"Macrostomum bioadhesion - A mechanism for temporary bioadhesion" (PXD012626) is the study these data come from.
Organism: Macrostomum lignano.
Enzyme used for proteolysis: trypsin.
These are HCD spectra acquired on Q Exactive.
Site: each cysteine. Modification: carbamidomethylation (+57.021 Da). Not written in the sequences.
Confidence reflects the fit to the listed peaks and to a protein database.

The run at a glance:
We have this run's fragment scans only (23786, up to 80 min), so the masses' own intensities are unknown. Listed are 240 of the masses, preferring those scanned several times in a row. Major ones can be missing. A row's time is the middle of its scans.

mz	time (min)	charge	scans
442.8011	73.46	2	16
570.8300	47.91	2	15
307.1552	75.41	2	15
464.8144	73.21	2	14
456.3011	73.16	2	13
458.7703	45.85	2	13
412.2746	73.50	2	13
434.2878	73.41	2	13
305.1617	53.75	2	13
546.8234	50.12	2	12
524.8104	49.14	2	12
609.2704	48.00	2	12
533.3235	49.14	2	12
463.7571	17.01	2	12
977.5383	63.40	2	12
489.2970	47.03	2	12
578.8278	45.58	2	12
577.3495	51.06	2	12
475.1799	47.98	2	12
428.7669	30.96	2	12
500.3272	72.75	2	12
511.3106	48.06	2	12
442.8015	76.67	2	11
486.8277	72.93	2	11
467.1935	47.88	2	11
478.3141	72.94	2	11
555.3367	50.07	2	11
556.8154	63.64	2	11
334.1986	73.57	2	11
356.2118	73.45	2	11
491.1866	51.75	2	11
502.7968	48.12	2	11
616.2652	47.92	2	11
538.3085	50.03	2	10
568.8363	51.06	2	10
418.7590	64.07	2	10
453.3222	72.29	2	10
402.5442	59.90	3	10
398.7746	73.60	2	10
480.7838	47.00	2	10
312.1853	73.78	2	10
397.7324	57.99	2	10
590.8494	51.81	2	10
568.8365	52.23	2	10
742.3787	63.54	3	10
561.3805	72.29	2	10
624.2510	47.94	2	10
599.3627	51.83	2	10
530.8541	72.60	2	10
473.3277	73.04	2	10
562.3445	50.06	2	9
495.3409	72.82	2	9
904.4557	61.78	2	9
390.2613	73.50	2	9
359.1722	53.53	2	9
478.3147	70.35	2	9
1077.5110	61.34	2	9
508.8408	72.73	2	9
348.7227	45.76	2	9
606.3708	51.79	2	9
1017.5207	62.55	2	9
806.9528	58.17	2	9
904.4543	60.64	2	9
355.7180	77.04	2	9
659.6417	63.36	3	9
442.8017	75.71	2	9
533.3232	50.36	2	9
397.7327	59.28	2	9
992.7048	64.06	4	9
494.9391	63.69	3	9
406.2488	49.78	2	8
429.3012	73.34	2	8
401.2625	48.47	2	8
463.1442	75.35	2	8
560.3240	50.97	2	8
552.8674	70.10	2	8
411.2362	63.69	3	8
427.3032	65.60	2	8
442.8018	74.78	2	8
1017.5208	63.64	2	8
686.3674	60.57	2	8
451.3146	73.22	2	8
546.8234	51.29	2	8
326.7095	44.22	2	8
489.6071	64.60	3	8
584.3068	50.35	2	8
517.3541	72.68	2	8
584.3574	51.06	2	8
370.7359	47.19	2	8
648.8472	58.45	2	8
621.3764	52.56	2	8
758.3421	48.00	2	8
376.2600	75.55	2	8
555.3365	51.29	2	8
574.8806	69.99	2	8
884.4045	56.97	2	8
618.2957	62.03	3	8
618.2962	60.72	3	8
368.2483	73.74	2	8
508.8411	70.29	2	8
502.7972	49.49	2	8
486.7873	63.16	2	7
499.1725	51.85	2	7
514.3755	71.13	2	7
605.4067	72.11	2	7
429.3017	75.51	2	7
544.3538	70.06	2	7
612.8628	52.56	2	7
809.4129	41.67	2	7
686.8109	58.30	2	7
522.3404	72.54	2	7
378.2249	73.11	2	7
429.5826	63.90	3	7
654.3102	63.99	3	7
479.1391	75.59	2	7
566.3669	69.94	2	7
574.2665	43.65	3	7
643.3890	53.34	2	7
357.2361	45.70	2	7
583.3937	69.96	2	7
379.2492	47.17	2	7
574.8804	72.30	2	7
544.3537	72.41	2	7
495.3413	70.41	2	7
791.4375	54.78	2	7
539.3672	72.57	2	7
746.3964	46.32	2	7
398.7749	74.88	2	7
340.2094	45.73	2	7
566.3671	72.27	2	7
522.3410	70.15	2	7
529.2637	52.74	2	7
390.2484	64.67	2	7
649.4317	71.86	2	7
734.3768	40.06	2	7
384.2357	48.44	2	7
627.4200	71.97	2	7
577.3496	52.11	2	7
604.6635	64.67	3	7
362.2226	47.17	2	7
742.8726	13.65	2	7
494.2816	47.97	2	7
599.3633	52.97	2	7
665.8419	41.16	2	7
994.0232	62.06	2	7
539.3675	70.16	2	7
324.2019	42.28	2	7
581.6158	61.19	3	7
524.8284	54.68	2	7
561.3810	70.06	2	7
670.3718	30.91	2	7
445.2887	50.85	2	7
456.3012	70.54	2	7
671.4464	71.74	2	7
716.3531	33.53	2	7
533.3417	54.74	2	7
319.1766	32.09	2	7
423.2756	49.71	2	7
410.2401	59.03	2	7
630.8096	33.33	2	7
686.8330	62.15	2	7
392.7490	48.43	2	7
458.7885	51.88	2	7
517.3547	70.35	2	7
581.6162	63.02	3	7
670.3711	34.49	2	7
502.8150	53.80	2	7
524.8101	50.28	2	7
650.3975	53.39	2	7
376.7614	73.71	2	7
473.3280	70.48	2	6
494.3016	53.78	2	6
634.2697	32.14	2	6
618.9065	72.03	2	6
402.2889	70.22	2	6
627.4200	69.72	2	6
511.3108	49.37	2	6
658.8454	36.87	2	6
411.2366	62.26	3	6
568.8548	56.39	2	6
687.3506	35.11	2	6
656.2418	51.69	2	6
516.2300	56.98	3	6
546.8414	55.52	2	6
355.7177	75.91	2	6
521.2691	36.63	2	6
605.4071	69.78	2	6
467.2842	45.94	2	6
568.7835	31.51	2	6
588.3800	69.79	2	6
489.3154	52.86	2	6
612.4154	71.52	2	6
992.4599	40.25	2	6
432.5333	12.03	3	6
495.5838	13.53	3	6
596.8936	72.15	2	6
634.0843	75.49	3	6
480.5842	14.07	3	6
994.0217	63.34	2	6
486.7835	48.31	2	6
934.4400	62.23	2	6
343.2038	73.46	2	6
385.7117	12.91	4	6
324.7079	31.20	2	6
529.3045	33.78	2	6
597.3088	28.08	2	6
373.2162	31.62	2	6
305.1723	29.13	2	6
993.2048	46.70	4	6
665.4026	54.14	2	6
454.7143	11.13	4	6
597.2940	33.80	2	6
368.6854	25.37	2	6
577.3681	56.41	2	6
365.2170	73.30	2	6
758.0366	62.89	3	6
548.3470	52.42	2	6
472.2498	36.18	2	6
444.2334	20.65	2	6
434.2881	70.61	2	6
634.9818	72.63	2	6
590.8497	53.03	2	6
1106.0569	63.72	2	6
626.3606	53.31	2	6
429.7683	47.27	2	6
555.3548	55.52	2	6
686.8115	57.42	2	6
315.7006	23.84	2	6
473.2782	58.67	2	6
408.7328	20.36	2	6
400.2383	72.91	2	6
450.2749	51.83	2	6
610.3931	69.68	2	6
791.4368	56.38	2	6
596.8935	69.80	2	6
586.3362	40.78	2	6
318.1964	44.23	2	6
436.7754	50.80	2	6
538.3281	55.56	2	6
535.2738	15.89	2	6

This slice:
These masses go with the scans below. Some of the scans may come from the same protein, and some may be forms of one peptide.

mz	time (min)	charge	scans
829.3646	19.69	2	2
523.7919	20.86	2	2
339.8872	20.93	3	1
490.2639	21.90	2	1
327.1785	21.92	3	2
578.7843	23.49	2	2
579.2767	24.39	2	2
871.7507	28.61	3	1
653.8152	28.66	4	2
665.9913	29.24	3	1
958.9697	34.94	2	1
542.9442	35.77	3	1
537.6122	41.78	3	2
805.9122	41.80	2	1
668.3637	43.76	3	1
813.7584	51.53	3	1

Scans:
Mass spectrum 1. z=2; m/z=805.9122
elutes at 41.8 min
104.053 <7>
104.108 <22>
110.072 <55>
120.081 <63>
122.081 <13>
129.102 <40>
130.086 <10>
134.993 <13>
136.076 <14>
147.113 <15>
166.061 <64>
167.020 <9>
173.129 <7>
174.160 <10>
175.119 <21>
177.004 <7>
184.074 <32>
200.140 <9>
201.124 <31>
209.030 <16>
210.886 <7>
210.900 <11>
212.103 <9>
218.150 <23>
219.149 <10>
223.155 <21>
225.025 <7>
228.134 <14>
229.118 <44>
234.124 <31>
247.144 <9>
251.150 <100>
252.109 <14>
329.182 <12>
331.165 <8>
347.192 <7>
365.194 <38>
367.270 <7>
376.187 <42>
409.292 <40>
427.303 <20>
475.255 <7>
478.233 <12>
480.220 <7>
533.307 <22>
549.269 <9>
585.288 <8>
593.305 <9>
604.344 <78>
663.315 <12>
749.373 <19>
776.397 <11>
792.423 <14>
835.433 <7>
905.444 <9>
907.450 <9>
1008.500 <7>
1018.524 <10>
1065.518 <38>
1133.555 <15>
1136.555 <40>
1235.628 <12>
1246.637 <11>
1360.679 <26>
Peak identities: [(147.113, "y1 +K"), (218.150, "y2 +A"), (347.192, "y3 +E"), (478.233, "y4 +M"), (549.269, "y5 +A"), (663.315, "y6 +N"), (776.397, "y7 +I"), (905.444, "y8 +E"), (1018.524, "y9 +L"), (1133.555, "y10 +D"), (1246.637, "y11 +L"), (1360.679, "y12 +N"), (749.373, "y13++ +H"), (251.150, "b2 +IH"), (365.194, "b3 +N"), (593.305, "b5 +LD"), (835.433, "b7 +LE"), (129.102, "y1-H2O"), (130.086, "y1-NH3"), (200.140, "y2-H2O"), (201.124, "y2-NH3"), (329.182, "y3-H2O"), (223.155, "a2"), (480.220, "HNLD internal"), (104.053, "immonium M"), (110.072, "immonium H")]
Candidates:
1. IHNLDLEINAMEAK (confidence 0.99)
From: Troponin I (A0A1I8G0Y2)

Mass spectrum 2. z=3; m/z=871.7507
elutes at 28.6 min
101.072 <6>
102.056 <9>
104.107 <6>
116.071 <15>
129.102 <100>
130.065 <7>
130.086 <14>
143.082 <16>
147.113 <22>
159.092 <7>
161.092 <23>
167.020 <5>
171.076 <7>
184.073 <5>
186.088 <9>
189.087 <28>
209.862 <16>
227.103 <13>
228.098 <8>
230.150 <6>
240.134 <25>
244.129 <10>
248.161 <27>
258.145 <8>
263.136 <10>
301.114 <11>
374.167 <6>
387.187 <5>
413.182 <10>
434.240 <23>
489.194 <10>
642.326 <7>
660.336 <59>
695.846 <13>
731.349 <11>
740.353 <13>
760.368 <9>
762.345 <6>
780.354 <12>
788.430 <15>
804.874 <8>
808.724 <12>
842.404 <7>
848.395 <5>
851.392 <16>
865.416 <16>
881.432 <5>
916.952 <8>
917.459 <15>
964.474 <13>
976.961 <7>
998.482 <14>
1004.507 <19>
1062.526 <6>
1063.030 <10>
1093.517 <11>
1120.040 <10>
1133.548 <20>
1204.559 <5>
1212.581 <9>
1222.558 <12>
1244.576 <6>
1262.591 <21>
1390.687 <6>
Peak identities: [(147.113, "y1 +K"), (248.161, "y2 +T"), (434.240, "y3 +W"), (660.336, "y5 +PE"), (788.430, "y6 +K"), (1004.507, "y8 +SE"), (1133.548, "y9 +E"), (1262.591, "y10 +E"), (1390.687, "y11 +K"), (695.846, "y11++"), (760.368, "y12++ +E"), (881.432, "y14++ +LE"), (916.952, "y15++ +A"), (998.482, "y16++ +Y"), (1062.526, "y17++ +K"), (1120.040, "y18++ +D"), (1212.581, "y20++ +GQ"), (808.724, "y20+++"), (842.404, "y21+++ +T"), (189.087, "b2 +ST"), (374.167, "b4 +GQ"), (489.194, "b5 +D"), (780.354, "b7 +KY"), (851.392, "b8 +A"), (964.474, "b9 +L"), (1093.517, "b10 +E"), (1222.558, "b11 +E"), (740.353, "b13++ +KE"), (804.874, "b14++ +E"), (848.395, "b15++ +S"), (976.961, "b17++ +EK"), (129.102, "y1-H2O"), (130.086, "y1-NH3"), (230.150, "y2-H2O"), (116.071, "y2-NH3++"), (642.326, "y5-H2O"), (1244.576, "y10-H2O"), (171.076, "b2-H2O"), (228.098, "b3-H2O"), (762.345, "b7-H2O"), (1204.559, "b11-H2O"), (731.349, "b13-H2O++"), (161.092, "a2"), (865.416, "precursor-H2O+++"), (186.088, "GQ internal"), (227.103, "PE internal"), (240.134, "EK-H2O internal"), (244.129, "DK internal"), (258.145, "EK internal"), (301.114, "GQD internal"), (387.187, "EEK internal"), (413.182, "PEW internal"), (101.072, "immonium Q"), (102.056, "immonium E"), (159.092, "immonium W"), (917.459, "y15++ iso1"), (1063.030, "y17++ iso1")]
Candidates:
1. STGQDKYALEEKEESEKPEWTK as its M+1 isotope (confidence 0.99)
From: Troponin I (A0A1I8G0Y2)

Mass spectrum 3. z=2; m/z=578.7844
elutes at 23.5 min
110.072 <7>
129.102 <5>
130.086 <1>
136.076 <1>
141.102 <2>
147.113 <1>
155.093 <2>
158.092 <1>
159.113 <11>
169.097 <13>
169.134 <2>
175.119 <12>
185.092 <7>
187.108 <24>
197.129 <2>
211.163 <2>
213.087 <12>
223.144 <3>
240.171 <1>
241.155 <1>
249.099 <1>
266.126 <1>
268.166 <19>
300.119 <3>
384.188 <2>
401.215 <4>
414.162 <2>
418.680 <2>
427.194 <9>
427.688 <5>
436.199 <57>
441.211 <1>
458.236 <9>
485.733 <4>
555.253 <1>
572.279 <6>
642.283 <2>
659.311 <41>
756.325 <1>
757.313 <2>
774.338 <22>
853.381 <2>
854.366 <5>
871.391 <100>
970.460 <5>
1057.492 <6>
Peak identities: [(175.119, "y1 +R"), (401.215, "y3 +PE"), (458.236, "y4 +G"), (572.279, "y5 +N"), (659.311, "y6 +S"), (774.338, "y7 +D"), (871.391, "y8 +P"), (436.199, "y8++"), (970.460, "y9 +V"), (485.733, "y9++"), (1057.492, "y10 +S"), (187.108, "b2 +VS"), (158.092, "y1-NH3"), (384.188, "y3-NH3"), (441.211, "y4-NH3"), (555.253, "y5-NH3"), (642.283, "y6-NH3"), (756.325, "y7-H2O"), (757.313, "y7-NH3"), (853.381, "y8-H2O"), (854.366, "y8-NH3"), (427.194, "y8-H2O++"), (427.688, "y8-NH3++"), (169.097, "b2-H2O"), (268.166, "b3-H2O"), (159.113, "a2"), (169.134, "VP-CO internal"), (185.092, "PD-CO internal"), (197.129, "VP internal"), (213.087, "PD internal"), (300.119, "PDS internal"), (414.162, "PDSN internal")]
Candidates:
1. VSVPDSNGPER (confidence 0.99)
From: Uncharacterized protein (BOX15_Mlig028343g3, A0A267F072)

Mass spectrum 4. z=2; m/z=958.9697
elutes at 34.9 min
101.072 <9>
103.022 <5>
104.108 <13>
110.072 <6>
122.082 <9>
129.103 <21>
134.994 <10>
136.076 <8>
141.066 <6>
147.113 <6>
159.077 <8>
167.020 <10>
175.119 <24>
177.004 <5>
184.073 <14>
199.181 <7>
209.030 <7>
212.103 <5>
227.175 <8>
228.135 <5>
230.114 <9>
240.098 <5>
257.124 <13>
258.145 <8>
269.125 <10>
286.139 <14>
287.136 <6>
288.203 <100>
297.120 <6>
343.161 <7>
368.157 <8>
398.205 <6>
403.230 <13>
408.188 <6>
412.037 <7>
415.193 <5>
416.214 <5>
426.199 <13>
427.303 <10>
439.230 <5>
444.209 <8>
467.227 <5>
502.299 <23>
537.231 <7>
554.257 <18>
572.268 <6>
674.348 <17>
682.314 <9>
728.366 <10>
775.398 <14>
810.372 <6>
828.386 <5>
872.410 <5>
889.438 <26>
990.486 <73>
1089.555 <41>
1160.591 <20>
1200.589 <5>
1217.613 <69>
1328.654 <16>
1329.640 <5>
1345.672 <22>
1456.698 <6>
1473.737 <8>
Peak identities: [(175.119, "y1 +R"), (288.203, "y2 +L"), (403.230, "y3 +D"), (502.299, "y4 +V"), (674.348, "y6 +GD"), (775.398, "y7 +T"), (889.438, "y8 +N"), (990.486, "y9 +T"), (1089.555, "y10 +V"), (1160.591, "y11 +A"), (1217.613, "y12 +G"), (1345.672, "y13 +Q"), (1473.737, "y14 +Q"), (286.139, "b3 +DGL"), (343.161, "b4 +G"), (444.209, "b5 +T"), (572.268, "b6 +Q"), (828.386, "b9 +QGA"), (872.410, "y8-NH3"), (1200.589, "y12-NH3"), (1328.654, "y13-NH3"), (1456.698, "y14-NH3"), (728.366, "y14-H2O++"), (426.199, "b5-H2O"), (554.257, "b6-H2O"), (682.314, "b7-H2O"), (810.372, "b9-H2O"), (258.145, "a3"), (416.214, "a5"), (141.066, "GT-H2O internal"), (159.077, "GT internal"), (212.103, "TQ-H2O internal"), (228.135, "GLG internal"), (230.114, "TQ internal"), (257.124, "QQ internal"), (269.125, "GTQ-H2O internal"), (287.136, "GTQ internal"), (415.193, "GTQQ internal"), (101.072, "immonium Q")]
Candidates:
1. DGLGTQQGAVTNTGDVDLR (confidence 0.99)
From: Uncharacterized protein (BOX15_Mlig028343g3, A0A267F072)

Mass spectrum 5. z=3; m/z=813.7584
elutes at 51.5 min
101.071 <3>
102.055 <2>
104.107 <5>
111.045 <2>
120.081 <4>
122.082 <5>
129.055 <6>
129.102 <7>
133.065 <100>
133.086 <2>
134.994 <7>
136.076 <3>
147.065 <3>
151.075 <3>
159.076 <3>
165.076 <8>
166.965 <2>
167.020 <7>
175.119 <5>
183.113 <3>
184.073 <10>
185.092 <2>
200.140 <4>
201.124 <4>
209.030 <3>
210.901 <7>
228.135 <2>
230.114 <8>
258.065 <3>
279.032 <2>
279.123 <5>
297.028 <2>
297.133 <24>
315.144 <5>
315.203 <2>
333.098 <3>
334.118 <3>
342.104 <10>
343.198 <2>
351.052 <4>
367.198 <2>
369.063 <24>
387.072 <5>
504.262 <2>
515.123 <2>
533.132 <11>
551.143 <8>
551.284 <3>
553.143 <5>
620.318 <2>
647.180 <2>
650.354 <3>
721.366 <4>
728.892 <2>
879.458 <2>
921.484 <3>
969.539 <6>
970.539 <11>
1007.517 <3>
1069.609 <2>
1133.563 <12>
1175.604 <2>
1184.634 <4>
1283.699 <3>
Peak identities: [(175.119, "y1 +R"), (620.318, "y6"), (721.366, "y7 +T"), (921.484, "y9 +SL"), (1133.563, "y11 +PD"), (551.284, "b6"), (650.354, "b7 +V"), (879.458, "b9 +TQ"), (1007.517, "b10 +Q"), (1175.604, "b12-H2O"), (101.071, "immonium Q"), (102.055, "immonium E")]
Candidates:
1. VPAGPEVTQQVSIPDSLTGSIMGR (confidence 0.90)
From: Uncharacterized protein (BOX15_Mlig028343g3, A0A267F072)

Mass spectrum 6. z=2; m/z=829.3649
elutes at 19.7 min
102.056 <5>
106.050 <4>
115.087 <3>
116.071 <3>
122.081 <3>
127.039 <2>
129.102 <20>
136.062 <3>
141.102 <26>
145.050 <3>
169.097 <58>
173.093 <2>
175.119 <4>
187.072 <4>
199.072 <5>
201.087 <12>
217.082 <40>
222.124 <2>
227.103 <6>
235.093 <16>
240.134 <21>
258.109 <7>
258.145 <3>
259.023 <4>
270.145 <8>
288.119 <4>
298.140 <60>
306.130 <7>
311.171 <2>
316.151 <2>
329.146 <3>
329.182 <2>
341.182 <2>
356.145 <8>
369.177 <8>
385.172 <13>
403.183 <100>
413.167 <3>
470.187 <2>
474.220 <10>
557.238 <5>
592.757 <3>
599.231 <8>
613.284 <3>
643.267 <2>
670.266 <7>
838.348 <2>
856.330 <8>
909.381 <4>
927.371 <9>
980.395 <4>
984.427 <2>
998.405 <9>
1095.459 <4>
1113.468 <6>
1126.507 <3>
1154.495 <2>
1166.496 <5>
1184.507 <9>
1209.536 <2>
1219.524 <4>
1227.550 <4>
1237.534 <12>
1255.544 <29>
Peak identities: [(106.050, "y1 +S"), (235.093, "y2 +E"), (306.130, "y3 +A"), (403.183, "y4 +P"), (474.220, "y5 +A"), (258.145, "b2 +EK"), (613.284, "b5 +PEE"), (984.427, "b10"), (1113.468, "b11 +E"), (557.238, "b11++"), (1184.507, "b12 +A"), (592.757, "b12++"), (1255.544, "b13 +A"), (217.082, "y2-H2O"), (288.119, "y3-H2O"), (385.172, "y4-H2O"), (240.134, "b2-H2O"), (1095.459, "b11-H2O"), (1166.496, "b12-H2O"), (1237.534, "b13-H2O"), (102.056, "a1"), (1227.550, "a13"), (141.102, "AP-CO internal"), (169.097, "AP internal"), (173.093, "EA-CO internal"), (187.072, "EG internal"), (201.087, "EA internal"), (227.103, "PE internal"), (258.109, "GEA internal"), (298.140, "PAE internal"), (311.171, "AAPA internal"), (329.146, "AGEA internal"), (356.145, "PEE internal"), (369.177, "EAAP internal"), (413.167, "PEEG internal"), (470.187, "PEEGG internal"), (599.231, "PEEGGE internal")]
Candidates:
1. EKPEEGGEAGEAAPAES (confidence 0.99)
From: Troponin I (A0A1I8G0Y2)

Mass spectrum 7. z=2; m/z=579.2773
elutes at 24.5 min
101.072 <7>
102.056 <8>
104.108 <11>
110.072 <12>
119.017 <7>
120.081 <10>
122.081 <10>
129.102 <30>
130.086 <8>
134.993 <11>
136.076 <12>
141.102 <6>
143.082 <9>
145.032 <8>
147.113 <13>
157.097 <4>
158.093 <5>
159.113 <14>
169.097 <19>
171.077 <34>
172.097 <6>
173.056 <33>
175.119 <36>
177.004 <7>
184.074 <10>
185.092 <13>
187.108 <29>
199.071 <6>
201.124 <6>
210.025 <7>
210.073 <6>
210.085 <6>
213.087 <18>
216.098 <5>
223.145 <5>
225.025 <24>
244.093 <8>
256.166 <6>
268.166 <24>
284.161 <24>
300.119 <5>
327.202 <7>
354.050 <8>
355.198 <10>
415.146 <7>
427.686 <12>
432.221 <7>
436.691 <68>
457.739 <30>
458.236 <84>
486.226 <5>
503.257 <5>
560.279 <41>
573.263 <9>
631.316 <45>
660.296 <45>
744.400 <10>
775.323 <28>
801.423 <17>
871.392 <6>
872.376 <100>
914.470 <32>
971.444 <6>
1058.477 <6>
Compared with scan 3, the neutral mass is about 0.99 Da heavier. Shared peaks include that scan's b2, y1 and y4. Moved by the same mass, divided by the ion's charge: that scan's y5 to 573.263, y6 to 660.296, y7 to 775.323, y8 to 872.376, y8++ to 436.691.
Peak identities: [(175.119, "y1 +R"), (458.236, "y4 +GPE"), (573.263, "y5 +N[Deamidated]"), (660.296, "y6 +S"), (775.323, "y7 +D"), (872.376, "y8 +P"), (436.691, "y8++"), (971.444, "y9 +V"), (486.226, "y9++"), (1058.477, "y10 +S"), (187.108, "b2 +VS"), (158.093, "y1-NH3"), (427.686, "y8-H2O++"), (169.097, "b2-H2O"), (268.166, "b3-H2O"), (159.113, "a2"), (173.056, "N[Deamidated]G internal"), (185.092, "PD-CO internal"), (213.087, "PD internal"), (284.161, "SVP internal"), (300.119, "PDS internal"), (415.146, "PDSN[Deamidated] internal"), (102.056, "immonium E")]
Candidates:
1. VSVPDSN[Deamidated]GPER (confidence 0.99)
From: Uncharacterized protein (BOX15_Mlig028343g3, A0A267F072)

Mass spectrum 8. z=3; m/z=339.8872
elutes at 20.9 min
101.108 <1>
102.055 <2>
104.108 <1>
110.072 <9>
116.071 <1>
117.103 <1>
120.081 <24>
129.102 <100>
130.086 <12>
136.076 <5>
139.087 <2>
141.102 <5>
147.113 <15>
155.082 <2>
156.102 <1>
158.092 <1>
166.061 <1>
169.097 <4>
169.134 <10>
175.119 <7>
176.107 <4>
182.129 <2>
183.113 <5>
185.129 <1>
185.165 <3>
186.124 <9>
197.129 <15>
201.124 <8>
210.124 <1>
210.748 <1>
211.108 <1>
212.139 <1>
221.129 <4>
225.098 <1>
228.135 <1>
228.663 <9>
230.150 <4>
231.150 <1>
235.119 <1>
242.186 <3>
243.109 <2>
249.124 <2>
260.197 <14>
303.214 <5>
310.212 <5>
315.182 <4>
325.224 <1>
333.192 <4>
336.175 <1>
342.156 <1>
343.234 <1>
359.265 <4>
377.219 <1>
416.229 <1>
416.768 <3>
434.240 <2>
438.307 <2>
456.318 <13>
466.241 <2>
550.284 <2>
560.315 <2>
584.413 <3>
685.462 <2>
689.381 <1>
Peak identities: [(147.113, "y1 +K"), (260.197, "y2 +L"), (359.265, "y3 +V"), (456.318, "y4 +P"), (228.663, "y4++"), (584.413, "y5 +K"), (685.462, "y6 +T"), (343.234, "y6++"), (416.768, "y7++ +F"), (186.124, "b2 +GK"), (333.192, "b3 +F"), (434.240, "b4 +T"), (129.102, "y1-H2O"), (130.086, "y1-NH3"), (242.186, "y2-H2O"), (438.307, "y4-H2O"), (169.097, "b2-NH3"), (315.182, "b3-H2O"), (158.092, "b3-H2O++"), (416.229, "b4-H2O"), (310.212, "PVL internal"), (325.224, "KPV internal"), (377.219, "KFT internal"), (101.108, "immonium K"), (120.081, "immonium F")]
Candidates:
1. GKFTKPVLK (confidence 0.99)
From: Troponin I (A0A1I8G0Y2)

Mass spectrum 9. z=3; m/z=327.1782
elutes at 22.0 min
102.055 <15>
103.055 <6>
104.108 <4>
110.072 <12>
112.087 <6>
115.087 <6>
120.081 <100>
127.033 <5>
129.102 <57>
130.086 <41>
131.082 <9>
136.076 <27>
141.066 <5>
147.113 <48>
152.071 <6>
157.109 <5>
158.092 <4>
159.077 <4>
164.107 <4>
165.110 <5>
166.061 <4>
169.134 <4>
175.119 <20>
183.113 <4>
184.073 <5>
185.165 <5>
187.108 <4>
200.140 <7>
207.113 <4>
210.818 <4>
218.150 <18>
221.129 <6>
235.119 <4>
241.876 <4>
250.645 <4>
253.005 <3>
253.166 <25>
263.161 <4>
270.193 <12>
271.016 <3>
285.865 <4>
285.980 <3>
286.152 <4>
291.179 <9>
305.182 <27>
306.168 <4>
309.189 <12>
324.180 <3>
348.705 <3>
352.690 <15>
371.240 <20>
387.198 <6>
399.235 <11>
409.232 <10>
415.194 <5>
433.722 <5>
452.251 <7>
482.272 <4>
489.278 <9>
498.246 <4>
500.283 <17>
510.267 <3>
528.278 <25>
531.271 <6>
Peak identities: [(147.113, "y1 +K"), (218.150, "y2 +A"), (305.182, "y3 +S"), (452.251, "y4 +F"), (433.722, "y7++ +REE"), (270.193, "b2 +LR"), (399.235, "b3 +E"), (528.278, "b4 +E"), (129.102, "y1-H2O"), (130.086, "y1-NH3"), (200.140, "y2-H2O"), (253.166, "b2-NH3"), (510.267, "b4-H2O"), (371.240, "a3"), (500.283, "a4"), (131.082, "SA-CO internal"), (141.066, "SA-H2O internal"), (159.077, "SA internal"), (286.152, "RE internal"), (415.194, "REE internal"), (102.055, "immonium E"), (112.087, "immonium R-NH3"), (120.081, "immonium F")]
Candidates:
1. LREEFSAK (confidence 0.99)
From: Uncharacterized protein (BOX15_Mlig028343g3, A0A267F072)

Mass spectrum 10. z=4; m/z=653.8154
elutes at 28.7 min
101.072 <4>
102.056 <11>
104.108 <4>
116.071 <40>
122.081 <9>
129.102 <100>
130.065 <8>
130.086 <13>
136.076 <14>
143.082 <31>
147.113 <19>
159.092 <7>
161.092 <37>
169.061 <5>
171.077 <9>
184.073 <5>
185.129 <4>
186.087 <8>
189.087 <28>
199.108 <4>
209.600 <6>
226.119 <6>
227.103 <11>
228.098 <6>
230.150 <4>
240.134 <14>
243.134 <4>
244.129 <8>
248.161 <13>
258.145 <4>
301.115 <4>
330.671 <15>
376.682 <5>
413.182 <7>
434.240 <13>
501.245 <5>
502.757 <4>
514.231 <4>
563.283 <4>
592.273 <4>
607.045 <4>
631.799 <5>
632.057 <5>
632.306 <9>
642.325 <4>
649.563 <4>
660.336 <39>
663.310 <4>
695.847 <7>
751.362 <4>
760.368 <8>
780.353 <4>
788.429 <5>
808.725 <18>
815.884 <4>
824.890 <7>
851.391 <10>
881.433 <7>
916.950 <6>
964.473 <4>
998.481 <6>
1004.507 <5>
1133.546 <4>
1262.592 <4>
Peak identities: [(147.113, "y1 +K"), (248.161, "y2 +T"), (434.240, "y3 +W"), (563.283, "y4 +E"), (660.336, "y5 +P"), (330.671, "y5++"), (788.429, "y6 +K"), (1004.507, "y8 +SE"), (502.757, "y8++"), (1133.546, "y9 +E"), (1262.592, "y10 +E"), (631.799, "y10++"), (695.847, "y11++ +K"), (760.368, "y12++ +E"), (824.890, "y13++ +E"), (881.433, "y14++ +L"), (916.950, "y15++ +A"), (998.481, "y16++ +Y"), (808.725, "y20+++"), (632.057, "y21++++ +T"), (189.087, "b2 +ST"), (780.353, "b7"), (851.391, "b8 +A"), (964.473, "b9 +L"), (129.102, "y1-H2O"), (130.086, "y1-NH3"), (230.150, "y2-H2O"), (116.071, "y2-NH3++"), (642.325, "y5-H2O"), (751.362, "y12-H2O++"), (815.884, "y13-H2O++"), (171.077, "b2-H2O"), (228.098, "b3-H2O"), (161.092, "a2"), (649.563, "precursor-NH3++++"), (185.129, "AL internal"), (186.087, "GQ internal"), (199.108, "PE-CO internal"), (227.103, "PE internal"), (240.134, "EK-H2O internal"), (243.134, "LE internal"), (244.129, "DK internal"), (258.145, "EK internal"), (301.115, "GQD internal"), (413.182, "PEW internal"), (514.231, "PEWT internal"), (101.072, "immonium Q"), (102.056, "immonium E"), (136.076, "immonium Y"), (159.092, "immonium W"), (632.306, "y21++++ iso1")]
Candidates:
1. STGQDKYALEEKEESEKPEWTK (confidence 0.99)
From: Troponin I (A0A1I8G0Y2)

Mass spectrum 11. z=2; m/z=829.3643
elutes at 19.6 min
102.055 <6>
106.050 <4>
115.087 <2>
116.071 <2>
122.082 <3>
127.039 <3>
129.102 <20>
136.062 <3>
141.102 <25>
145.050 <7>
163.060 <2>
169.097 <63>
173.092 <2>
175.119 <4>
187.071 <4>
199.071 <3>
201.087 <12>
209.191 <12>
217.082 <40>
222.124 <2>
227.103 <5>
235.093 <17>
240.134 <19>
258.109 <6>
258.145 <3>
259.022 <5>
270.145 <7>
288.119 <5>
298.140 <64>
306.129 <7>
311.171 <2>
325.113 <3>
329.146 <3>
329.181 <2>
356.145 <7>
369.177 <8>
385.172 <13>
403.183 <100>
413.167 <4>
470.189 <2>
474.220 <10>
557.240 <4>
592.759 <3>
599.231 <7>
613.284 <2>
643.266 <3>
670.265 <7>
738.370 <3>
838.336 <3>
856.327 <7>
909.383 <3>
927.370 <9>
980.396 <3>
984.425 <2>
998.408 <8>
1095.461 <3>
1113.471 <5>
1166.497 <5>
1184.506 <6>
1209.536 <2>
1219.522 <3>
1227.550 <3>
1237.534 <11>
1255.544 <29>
Same precursor as scan 6 and at about the same time. Recurring here: that scan's b12, b12++, b13, y1, y2, y3, y4 and y5.
Peak identities: [(106.050, "y1 +S"), (235.093, "y2 +E"), (306.129, "y3 +A"), (403.183, "y4 +P"), (474.220, "y5 +A"), (258.145, "b2 +EK"), (613.284, "b5 +PEE"), (984.425, "b10"), (1113.471, "b11 +E"), (557.240, "b11++"), (1184.506, "b12 +A"), (592.759, "b12++"), (1255.544, "b13 +A"), (217.082, "y2-H2O"), (288.119, "y3-H2O"), (385.172, "y4-H2O"), (240.134, "b2-H2O"), (1095.461, "b11-H2O"), (1166.497, "b12-H2O"), (1237.534, "b13-H2O"), (102.055, "a1"), (1227.550, "a13"), (141.102, "AP-CO internal"), (169.097, "AP internal"), (173.092, "EA-CO internal"), (187.071, "EG internal"), (201.087, "EA internal"), (227.103, "PE internal"), (258.109, "GEA internal"), (298.140, "PAE internal"), (311.171, "AAPA internal"), (329.146, "AGEA internal"), (356.145, "PEE internal"), (369.177, "EAAP internal"), (413.167, "PEEG internal"), (470.189, "PEEGG internal"), (599.231, "PEEGGE internal")]
Candidates:
1. EKPEEGGEAGEAAPAES (confidence 0.99)
From: Troponin I (A0A1I8G0Y2)

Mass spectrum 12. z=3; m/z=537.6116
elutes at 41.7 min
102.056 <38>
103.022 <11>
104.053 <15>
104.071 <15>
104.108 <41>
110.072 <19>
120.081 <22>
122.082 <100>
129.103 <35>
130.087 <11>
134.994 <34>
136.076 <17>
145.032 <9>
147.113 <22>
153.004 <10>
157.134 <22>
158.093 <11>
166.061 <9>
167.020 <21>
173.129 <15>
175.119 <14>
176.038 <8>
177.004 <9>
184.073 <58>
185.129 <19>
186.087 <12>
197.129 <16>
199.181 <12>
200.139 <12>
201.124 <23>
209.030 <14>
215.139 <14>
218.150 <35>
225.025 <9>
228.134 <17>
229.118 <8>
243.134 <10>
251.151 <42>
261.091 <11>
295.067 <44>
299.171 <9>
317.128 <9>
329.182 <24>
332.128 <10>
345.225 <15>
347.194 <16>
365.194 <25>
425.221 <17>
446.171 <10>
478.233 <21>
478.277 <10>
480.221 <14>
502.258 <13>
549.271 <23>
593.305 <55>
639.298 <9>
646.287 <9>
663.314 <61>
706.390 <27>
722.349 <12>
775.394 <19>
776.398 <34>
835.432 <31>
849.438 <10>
Same neutral mass as scan 1, at another charge and at about the same time. Shared peaks include scan 1's b7, y1, y2, y3, y4, y5, y6 and y7.
Peak identities: [(147.113, "y1 +K"), (218.150, "y2 +A"), (347.194, "y3 +E"), (478.233, "y4 +M"), (549.271, "y5 +A"), (663.314, "y6 +N"), (776.398, "y7 +I"), (251.151, "b2 +IH"), (365.194, "b3 +N"), (478.277, "b4 +L"), (593.305, "b5 +D"), (706.390, "b6 +L"), (835.432, "b7 +E"), (129.103, "y1-H2O"), (130.087, "y1-NH3"), (200.139, "y2-H2O"), (201.124, "y2-NH3"), (329.182, "y3-H2O"), (646.287, "y6-NH3"), (299.171, "INA internal"), (317.128, "NAM internal"), (332.128, "AME internal"), (446.171, "NAME internal"), (480.221, "HNLD internal"), (102.056, "immonium E"), (104.053, "immonium M"), (110.072, "immonium H")]
Candidates:
1. IHNLDLEINAMEAK (confidence 0.99)
From: Troponin I (A0A1I8G0Y2)

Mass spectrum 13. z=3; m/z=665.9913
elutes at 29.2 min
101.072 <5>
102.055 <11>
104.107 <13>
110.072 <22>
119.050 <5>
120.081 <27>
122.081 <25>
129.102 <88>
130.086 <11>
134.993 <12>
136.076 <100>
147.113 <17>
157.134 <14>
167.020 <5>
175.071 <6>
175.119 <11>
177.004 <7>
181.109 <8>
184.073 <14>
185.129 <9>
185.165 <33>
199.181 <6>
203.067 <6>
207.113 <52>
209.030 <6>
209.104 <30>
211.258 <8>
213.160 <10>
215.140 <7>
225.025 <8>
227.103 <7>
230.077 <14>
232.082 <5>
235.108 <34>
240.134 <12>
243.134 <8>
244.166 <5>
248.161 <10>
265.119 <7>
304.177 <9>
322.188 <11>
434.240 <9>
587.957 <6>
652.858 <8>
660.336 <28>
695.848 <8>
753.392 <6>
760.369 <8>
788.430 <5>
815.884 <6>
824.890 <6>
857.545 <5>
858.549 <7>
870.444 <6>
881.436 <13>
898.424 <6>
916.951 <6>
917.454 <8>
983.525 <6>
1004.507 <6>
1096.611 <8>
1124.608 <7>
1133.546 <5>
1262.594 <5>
Relative to scan 10, the neutral mass is about 616.28 Da lighter. The peaks in common include scan 10's y8, y9, y10, y11++, y12++, y13++, y14++ and y15++. Moved by the same mass: that scan's b8 to 235.108 (b2 here).
Peak identities: [(147.113, "y1 +K"), (248.161, "y2 +T"), (434.240, "y3 +W"), (660.336, "y5 +PE"), (788.430, "y6 +K"), (1004.507, "y8 +SE"), (1133.546, "y9 +E"), (1262.594, "y10 +E"), (695.848, "y11++ +K"), (760.369, "y12++ +E"), (824.890, "y13++ +E"), (881.436, "y14++ +L"), (587.957, "y14+++"), (916.951, "y15++ +A"), (235.108, "b2 +YA"), (129.102, "y1-H2O"), (130.086, "y1-NH3"), (815.884, "y13-H2O++"), (207.113, "a2"), (102.055, "immonium E"), (136.076, "immonium Y"), (917.454, "y15++ iso1")]
Candidates:
1. YALEEKEESEKPEWTK (confidence 0.99)
From: Troponin I (A0A1I8G0Y2)

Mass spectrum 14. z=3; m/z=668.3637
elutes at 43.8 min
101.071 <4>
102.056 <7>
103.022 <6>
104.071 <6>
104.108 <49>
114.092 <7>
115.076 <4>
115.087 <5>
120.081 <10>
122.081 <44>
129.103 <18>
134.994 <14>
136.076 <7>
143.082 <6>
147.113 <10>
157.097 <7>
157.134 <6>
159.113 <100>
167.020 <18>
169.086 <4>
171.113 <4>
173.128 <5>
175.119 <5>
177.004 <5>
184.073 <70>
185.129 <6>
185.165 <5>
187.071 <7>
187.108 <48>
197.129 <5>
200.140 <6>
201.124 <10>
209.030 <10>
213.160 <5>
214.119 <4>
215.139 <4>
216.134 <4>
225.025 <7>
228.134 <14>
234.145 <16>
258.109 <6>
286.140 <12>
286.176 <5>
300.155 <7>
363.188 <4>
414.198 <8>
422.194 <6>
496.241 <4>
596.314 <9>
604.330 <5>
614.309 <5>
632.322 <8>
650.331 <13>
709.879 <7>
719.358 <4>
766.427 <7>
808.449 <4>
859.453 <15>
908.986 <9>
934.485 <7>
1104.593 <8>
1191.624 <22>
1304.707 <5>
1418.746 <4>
Peak identities: [(147.113, "y1 +K"), (234.145, "y2 +S"), (363.188, "y3 +E"), (604.330, "y5 +QL"), (719.358, "y6 +D"), (934.485, "y8 +SK"), (1104.593, "y10 +GL"), (1191.624, "y11 +S"), (596.314, "y11++"), (1304.707, "y12 +I"), (1418.746, "y13 +N"), (709.879, "y13++"), (766.427, "y14++ +L"), (859.453, "y16++ +GE"), (908.986, "y17++ +V"), (187.108, "b2 +SV"), (286.176, "b3 +V"), (129.103, "y1-H2O"), (216.134, "y2-H2O"), (159.113, "a2"), (286.140, "VGE internal"), (300.155, "GEL internal"), (414.198, "GELN internal"), (101.071, "immonium Q"), (102.056, "immonium E")]
Candidates:
1. SVVGELNISGLSKDQLESK (confidence 0.99)
From: Troponin I (A0A1I8G0Y2)

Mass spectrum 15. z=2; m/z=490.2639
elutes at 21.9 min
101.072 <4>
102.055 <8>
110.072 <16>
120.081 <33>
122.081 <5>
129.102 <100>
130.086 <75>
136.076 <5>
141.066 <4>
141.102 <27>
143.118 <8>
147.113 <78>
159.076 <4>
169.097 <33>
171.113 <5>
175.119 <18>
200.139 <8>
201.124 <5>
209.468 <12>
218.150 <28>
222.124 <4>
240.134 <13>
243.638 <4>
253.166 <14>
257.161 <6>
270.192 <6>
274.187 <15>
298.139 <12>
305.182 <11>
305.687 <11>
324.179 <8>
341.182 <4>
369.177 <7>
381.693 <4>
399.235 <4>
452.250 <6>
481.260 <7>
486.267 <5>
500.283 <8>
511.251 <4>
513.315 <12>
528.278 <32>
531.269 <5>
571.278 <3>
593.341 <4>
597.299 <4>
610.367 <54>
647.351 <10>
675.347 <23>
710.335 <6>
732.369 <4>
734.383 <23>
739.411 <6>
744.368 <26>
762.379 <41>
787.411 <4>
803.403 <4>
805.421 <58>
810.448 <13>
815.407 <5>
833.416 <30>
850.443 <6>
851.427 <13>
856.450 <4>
Same neutral mass as scan 9, at another charge and at about the same time. Recurring here: scan 9's b2, b3, b4, y1, y2, y3 and y4.
Peak identities: [(147.113, "y1 +K"), (218.150, "y2 +A"), (305.182, "y3 +S"), (452.250, "y4 +F"), (710.335, "y6 +EE"), (270.192, "b2 +LR"), (399.235, "b3 +E"), (528.278, "b4 +E"), (675.347, "b5 +F"), (762.379, "b6 +S"), (381.693, "b6++"), (833.416, "b7 +A"), (129.102, "y1-H2O"), (130.086, "y1-NH3"), (200.139, "y2-H2O"), (201.124, "y2-NH3"), (253.166, "b2-NH3"), (511.251, "b4-NH3"), (744.368, "b6-H2O"), (815.407, "b7-H2O"), (500.283, "a4"), (647.351, "a5"), (734.383, "a6"), (805.421, "a7"), (481.260, "precursor-H2O++"), (141.066, "SA-H2O internal"), (159.076, "SA internal"), (102.055, "immonium E"), (120.081, "immonium F")]
Candidates:
1. LREEFSAK (confidence 0.99)
From: Uncharacterized protein (BOX15_Mlig028343g3, A0A267F072)

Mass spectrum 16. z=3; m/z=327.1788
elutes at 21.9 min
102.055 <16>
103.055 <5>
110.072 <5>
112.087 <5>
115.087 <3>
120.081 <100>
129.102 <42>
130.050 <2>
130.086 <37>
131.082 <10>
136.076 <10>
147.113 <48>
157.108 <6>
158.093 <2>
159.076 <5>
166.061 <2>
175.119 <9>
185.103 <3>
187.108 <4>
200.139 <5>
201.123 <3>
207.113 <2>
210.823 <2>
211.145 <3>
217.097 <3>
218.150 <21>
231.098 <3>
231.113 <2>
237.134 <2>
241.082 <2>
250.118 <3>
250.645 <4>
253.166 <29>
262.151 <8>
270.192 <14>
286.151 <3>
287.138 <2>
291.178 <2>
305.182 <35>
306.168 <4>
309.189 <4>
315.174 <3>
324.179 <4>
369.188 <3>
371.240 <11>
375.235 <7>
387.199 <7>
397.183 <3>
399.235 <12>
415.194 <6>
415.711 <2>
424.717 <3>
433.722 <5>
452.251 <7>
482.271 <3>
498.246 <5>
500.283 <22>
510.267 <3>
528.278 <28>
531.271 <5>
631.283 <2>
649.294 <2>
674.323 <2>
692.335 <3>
The same neutral mass as scan 15, at another charge and at about the same time. Shared peaks include that scan's b2, b3, b4, y1, y2, y3 and y4.
Peak identities: [(147.113, "y1 +K"), (218.150, "y2 +A"), (305.182, "y3 +S"), (452.251, "y4 +F"), (433.722, "y7++ +REE"), (270.192, "b2 +LR"), (399.235, "b3 +E"), (528.278, "b4 +E"), (129.102, "y1-H2O"), (130.086, "y1-NH3"), (200.139, "y2-H2O"), (201.123, "y2-NH3"), (424.717, "y7-H2O++"), (253.166, "b2-NH3"), (510.267, "b4-H2O"), (371.240, "a3"), (500.283, "a4"), (131.082, "SA-CO internal"), (159.076, "SA internal"), (286.151, "RE internal"), (397.183, "REE-H2O internal"), (415.194, "REE internal"), (102.055, "immonium E"), (112.087, "immonium R-NH3"), (120.081, "immonium F")]
Candidates:
1. LREEFSAK (confidence 0.99)
From: Uncharacterized protein (BOX15_Mlig028343g3, A0A267F072)

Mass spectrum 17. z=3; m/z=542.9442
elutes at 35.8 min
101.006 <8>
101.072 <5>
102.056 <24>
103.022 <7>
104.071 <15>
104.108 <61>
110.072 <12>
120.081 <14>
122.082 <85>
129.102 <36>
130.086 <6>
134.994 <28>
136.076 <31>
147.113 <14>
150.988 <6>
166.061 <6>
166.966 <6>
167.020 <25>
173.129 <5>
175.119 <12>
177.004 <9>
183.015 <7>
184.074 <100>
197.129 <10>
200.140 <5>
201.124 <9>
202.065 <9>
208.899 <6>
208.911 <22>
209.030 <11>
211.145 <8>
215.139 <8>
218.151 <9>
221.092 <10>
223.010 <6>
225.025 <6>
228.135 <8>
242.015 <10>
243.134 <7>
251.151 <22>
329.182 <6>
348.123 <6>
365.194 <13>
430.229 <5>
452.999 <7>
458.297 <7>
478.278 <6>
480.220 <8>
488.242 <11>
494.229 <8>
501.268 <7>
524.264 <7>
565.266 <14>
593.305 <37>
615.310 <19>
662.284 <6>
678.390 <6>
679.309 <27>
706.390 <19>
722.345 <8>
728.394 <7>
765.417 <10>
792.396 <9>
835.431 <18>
Against scan 12, the neutral mass is about 16.00 Da heavier. Shared peaks include scan 12's b2, b3, b4, b5, b6, b7, y1 and y2. Shifted by that mass: scan 12's y4 to 494.229, y5 to 565.266, y6 to 679.309, y7 to 792.396.
Peak identities: [(147.113, "y1 +K"), (218.151, "y2 +A"), (494.229, "y4 +M[Oxidation]E"), (565.266, "y5 +A"), (679.309, "y6 +N"), (792.396, "y7 +I"), (251.151, "b2 +IH"), (365.194, "b3 +N"), (478.278, "b4 +L"), (593.305, "b5 +D"), (706.390, "b6 +L"), (835.431, "b7 +E"), (129.102, "y1-H2O"), (130.086, "y1-NH3"), (200.140, "y2-H2O"), (201.124, "y2-NH3"), (329.182, "y3-H2O"), (430.229, "y4-CH4SO"), (501.268, "y5-CH4SO"), (615.310, "y6-CH4SO"), (662.284, "y6-NH3"), (728.394, "y7-CH4SO"), (678.390, "a6"), (348.123, "AM[Oxidation]E internal"), (480.220, "HNLD internal"), (102.056, "immonium E"), (110.072, "immonium H")]
Candidates:
1. IHNLDLEINAM[Oxidation]EAK (confidence 0.99)
From: Troponin I (A0A1I8G0Y2)

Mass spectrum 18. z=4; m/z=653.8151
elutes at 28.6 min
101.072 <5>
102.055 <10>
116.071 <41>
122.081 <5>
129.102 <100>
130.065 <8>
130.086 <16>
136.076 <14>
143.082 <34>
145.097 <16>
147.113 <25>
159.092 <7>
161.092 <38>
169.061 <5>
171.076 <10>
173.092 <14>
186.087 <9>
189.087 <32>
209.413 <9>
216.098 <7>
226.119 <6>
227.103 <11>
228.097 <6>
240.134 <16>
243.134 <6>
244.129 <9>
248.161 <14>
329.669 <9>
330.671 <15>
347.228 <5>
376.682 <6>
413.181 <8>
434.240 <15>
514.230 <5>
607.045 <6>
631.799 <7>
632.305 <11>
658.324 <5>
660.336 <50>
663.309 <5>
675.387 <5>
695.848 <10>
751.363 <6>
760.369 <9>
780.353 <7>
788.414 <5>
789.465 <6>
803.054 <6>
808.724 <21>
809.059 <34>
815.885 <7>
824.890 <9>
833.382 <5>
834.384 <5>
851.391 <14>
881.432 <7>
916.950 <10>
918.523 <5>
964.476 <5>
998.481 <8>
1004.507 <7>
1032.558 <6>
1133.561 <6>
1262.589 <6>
Same precursor as scan 10 and at about the same time. Shared peaks include scan 10's y10++, y11++, y12++, y13++, y14++, y15++, y16++ and y20+++.
Peak identities: [(147.113, "y1 +K"), (248.161, "y2 +T"), (434.240, "y3 +W"), (660.336, "y5 +PE"), (330.671, "y5++"), (1004.507, "y8 +SEK"), (1262.589, "y10 +EE"), (631.799, "y10++"), (695.848, "y11++ +K"), (760.369, "y12++ +E"), (824.890, "y13++ +E"), (881.432, "y14++ +L"), (916.950, "y15++ +A"), (998.481, "y16++ +Y"), (808.724, "y20+++"), (189.087, "b2 +ST"), (780.353, "b7"), (851.391, "b8 +A"), (964.476, "b9 +L"), (129.102, "y1-H2O"), (130.086, "y1-NH3"), (116.071, "y2-NH3++"), (751.363, "y12-H2O++"), (815.885, "y13-H2O++"), (171.076, "b2-H2O"), (228.097, "b3-H2O"), (833.382, "b8-H2O"), (161.092, "a2"), (186.087, "GQ internal"), (227.103, "PE internal"), (243.134, "LE internal"), (244.129, "DK internal"), (413.181, "PEW internal"), (514.230, "PEWT internal"), (101.072, "immonium Q"), (102.055, "immonium E"), (136.076, "immonium Y"), (159.092, "immonium W"), (809.059, "y20+++ iso1"), (834.384, "b8-H2O iso1")]
Candidates:
1. STGQDKYALEEKEESEKPEWTK (confidence 0.99)
From: Troponin I (A0A1I8G0Y2)

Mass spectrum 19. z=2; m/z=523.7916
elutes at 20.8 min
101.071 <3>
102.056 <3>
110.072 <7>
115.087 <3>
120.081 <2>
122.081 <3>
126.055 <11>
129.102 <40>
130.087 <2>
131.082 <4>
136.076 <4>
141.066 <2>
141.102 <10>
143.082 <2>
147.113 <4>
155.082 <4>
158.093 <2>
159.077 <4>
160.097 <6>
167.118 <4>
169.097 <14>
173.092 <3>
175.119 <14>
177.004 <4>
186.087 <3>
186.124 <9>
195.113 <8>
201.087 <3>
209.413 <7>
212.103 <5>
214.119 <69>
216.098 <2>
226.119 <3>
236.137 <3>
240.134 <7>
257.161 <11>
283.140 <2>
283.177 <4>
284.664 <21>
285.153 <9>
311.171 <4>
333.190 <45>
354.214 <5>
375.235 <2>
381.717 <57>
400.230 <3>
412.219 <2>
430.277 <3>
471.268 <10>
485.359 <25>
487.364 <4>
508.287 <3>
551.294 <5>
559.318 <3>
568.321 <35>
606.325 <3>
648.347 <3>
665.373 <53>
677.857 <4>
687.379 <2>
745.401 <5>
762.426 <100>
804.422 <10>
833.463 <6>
Peak identities: [(175.119, "y1 +R"), (471.268, "y4 +PQA"), (568.321, "y5 +P"), (284.664, "y5++"), (665.373, "y6 +P"), (333.190, "y6++"), (762.426, "y7 +P"), (381.717, "y7++"), (833.463, "y8 +A"), (214.119, "b3 +GGV"), (285.153, "b4 +A"), (158.093, "y1-NH3"), (551.294, "y5-NH3"), (648.347, "y6-NH3"), (745.401, "y7-NH3"), (186.124, "a3"), (257.161, "a4"), (141.102, "AP-CO internal"), (167.118, "PP-CO internal"), (169.097, "AP internal"), (195.113, "PP internal"), (226.119, "PQ internal"), (101.071, "immonium Q")]
Candidates:
1. GGVAPPPPQAR (confidence 0.99)
From: Uncharacterized protein (BOX15_Mlig028343g3, A0A267F072)

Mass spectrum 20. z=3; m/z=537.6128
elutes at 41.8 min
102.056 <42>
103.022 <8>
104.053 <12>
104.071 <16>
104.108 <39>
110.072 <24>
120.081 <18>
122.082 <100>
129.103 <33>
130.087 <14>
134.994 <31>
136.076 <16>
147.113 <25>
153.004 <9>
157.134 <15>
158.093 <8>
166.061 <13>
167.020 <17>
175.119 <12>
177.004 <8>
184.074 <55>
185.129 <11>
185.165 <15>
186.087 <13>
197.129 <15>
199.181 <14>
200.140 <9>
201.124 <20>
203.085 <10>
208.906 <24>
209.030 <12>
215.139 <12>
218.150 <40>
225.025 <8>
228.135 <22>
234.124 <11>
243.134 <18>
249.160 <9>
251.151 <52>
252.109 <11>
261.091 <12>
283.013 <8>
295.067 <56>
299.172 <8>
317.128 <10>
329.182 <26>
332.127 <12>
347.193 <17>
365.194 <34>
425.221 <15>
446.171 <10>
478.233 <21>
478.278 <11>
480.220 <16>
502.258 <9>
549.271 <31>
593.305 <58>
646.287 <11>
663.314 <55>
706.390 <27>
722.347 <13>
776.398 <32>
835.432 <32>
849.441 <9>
Same precursor as scan 12 and at about the same time. Shared peaks include scan 12's b7, y1, y2, y3, y4, y5, y6 and y7.
Peak identities: [(147.113, "y1 +K"), (218.150, "y2 +A"), (347.193, "y3 +E"), (478.233, "y4 +M"), (549.271, "y5 +A"), (663.314, "y6 +N"), (776.398, "y7 +I"), (251.151, "b2 +IH"), (365.194, "b3 +N"), (478.278, "b4 +L"), (593.305, "b5 +D"), (706.390, "b6 +L"), (835.432, "b7 +E"), (129.103, "y1-H2O"), (130.087, "y1-NH3"), (200.140, "y2-H2O"), (201.124, "y2-NH3"), (329.182, "y3-H2O"), (646.287, "y6-NH3"), (299.172, "INA internal"), (317.128, "NAM internal"), (332.127, "AME internal"), (446.171, "NAME internal"), (480.220, "HNLD internal"), (102.056, "immonium E"), (104.053, "immonium M"), (110.072, "immonium H")]
Candidates:
1. IHNLDLEINAMEAK (confidence 0.99)
From: Troponin I (A0A1I8G0Y2)

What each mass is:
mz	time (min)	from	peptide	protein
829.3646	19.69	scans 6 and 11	EKPEEGGEAGEAAPAES	Troponin I (A0A1I8G0Y2)
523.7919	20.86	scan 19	GGVAPPPPQAR	Uncharacterized protein (A0A267F072)
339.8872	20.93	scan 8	GKFTKPVLK	Troponin I (A0A1I8G0Y2)
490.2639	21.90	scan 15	LREEFSAK	Uncharacterized protein (A0A267F072)
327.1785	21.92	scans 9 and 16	LREEFSAK	Uncharacterized protein (A0A267F072)
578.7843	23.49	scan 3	VSVPDSNGPER	Uncharacterized protein (A0A267F072)
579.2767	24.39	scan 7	VSVPDSN[Deamidated]GPER	Uncharacterized protein (A0A267F072)
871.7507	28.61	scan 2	STGQDKYALEEKEESEKPEWTK as its M+1 isotope	Troponin I (A0A1I8G0Y2)
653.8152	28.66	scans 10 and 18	STGQDKYALEEKEESEKPEWTK	Troponin I (A0A1I8G0Y2)
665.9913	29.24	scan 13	YALEEKEESEKPEWTK	Troponin I (A0A1I8G0Y2)
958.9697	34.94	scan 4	DGLGTQQGAVTNTGDVDLR	Uncharacterized protein (A0A267F072)
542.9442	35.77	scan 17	IHNLDLEINAM[Oxidation]EAK	Troponin I (A0A1I8G0Y2)
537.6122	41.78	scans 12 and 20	IHNLDLEINAMEAK	Troponin I (A0A1I8G0Y2)
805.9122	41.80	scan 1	IHNLDLEINAMEAK	Troponin I (A0A1I8G0Y2)
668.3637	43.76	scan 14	SVVGELNISGLSKDQLESK	Troponin I (A0A1I8G0Y2)
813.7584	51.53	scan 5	VPAGPEVTQQVSIPDSLTGSIMGR	Uncharacterized protein (A0A267F072)

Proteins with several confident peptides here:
- Scans 1, 2, 6, 8, 10, 11, 12, 13, 14, 17, 18 and 20: 6 peptides of Troponin I (A0A1I8G0Y2). These scans cover residues 180-198, 220-233, 239-247, 371-392 and 396-412 of its 412 residues.
- Scans 3, 4, 5, 7, 9, 15, 16 and 19: 5 peptides of Uncharacterized protein (BOX15_Mlig028343g3, A0A267F072). These scans cover residues 61-79, 113-131, 271-281 and 310-333 of its 389 residues.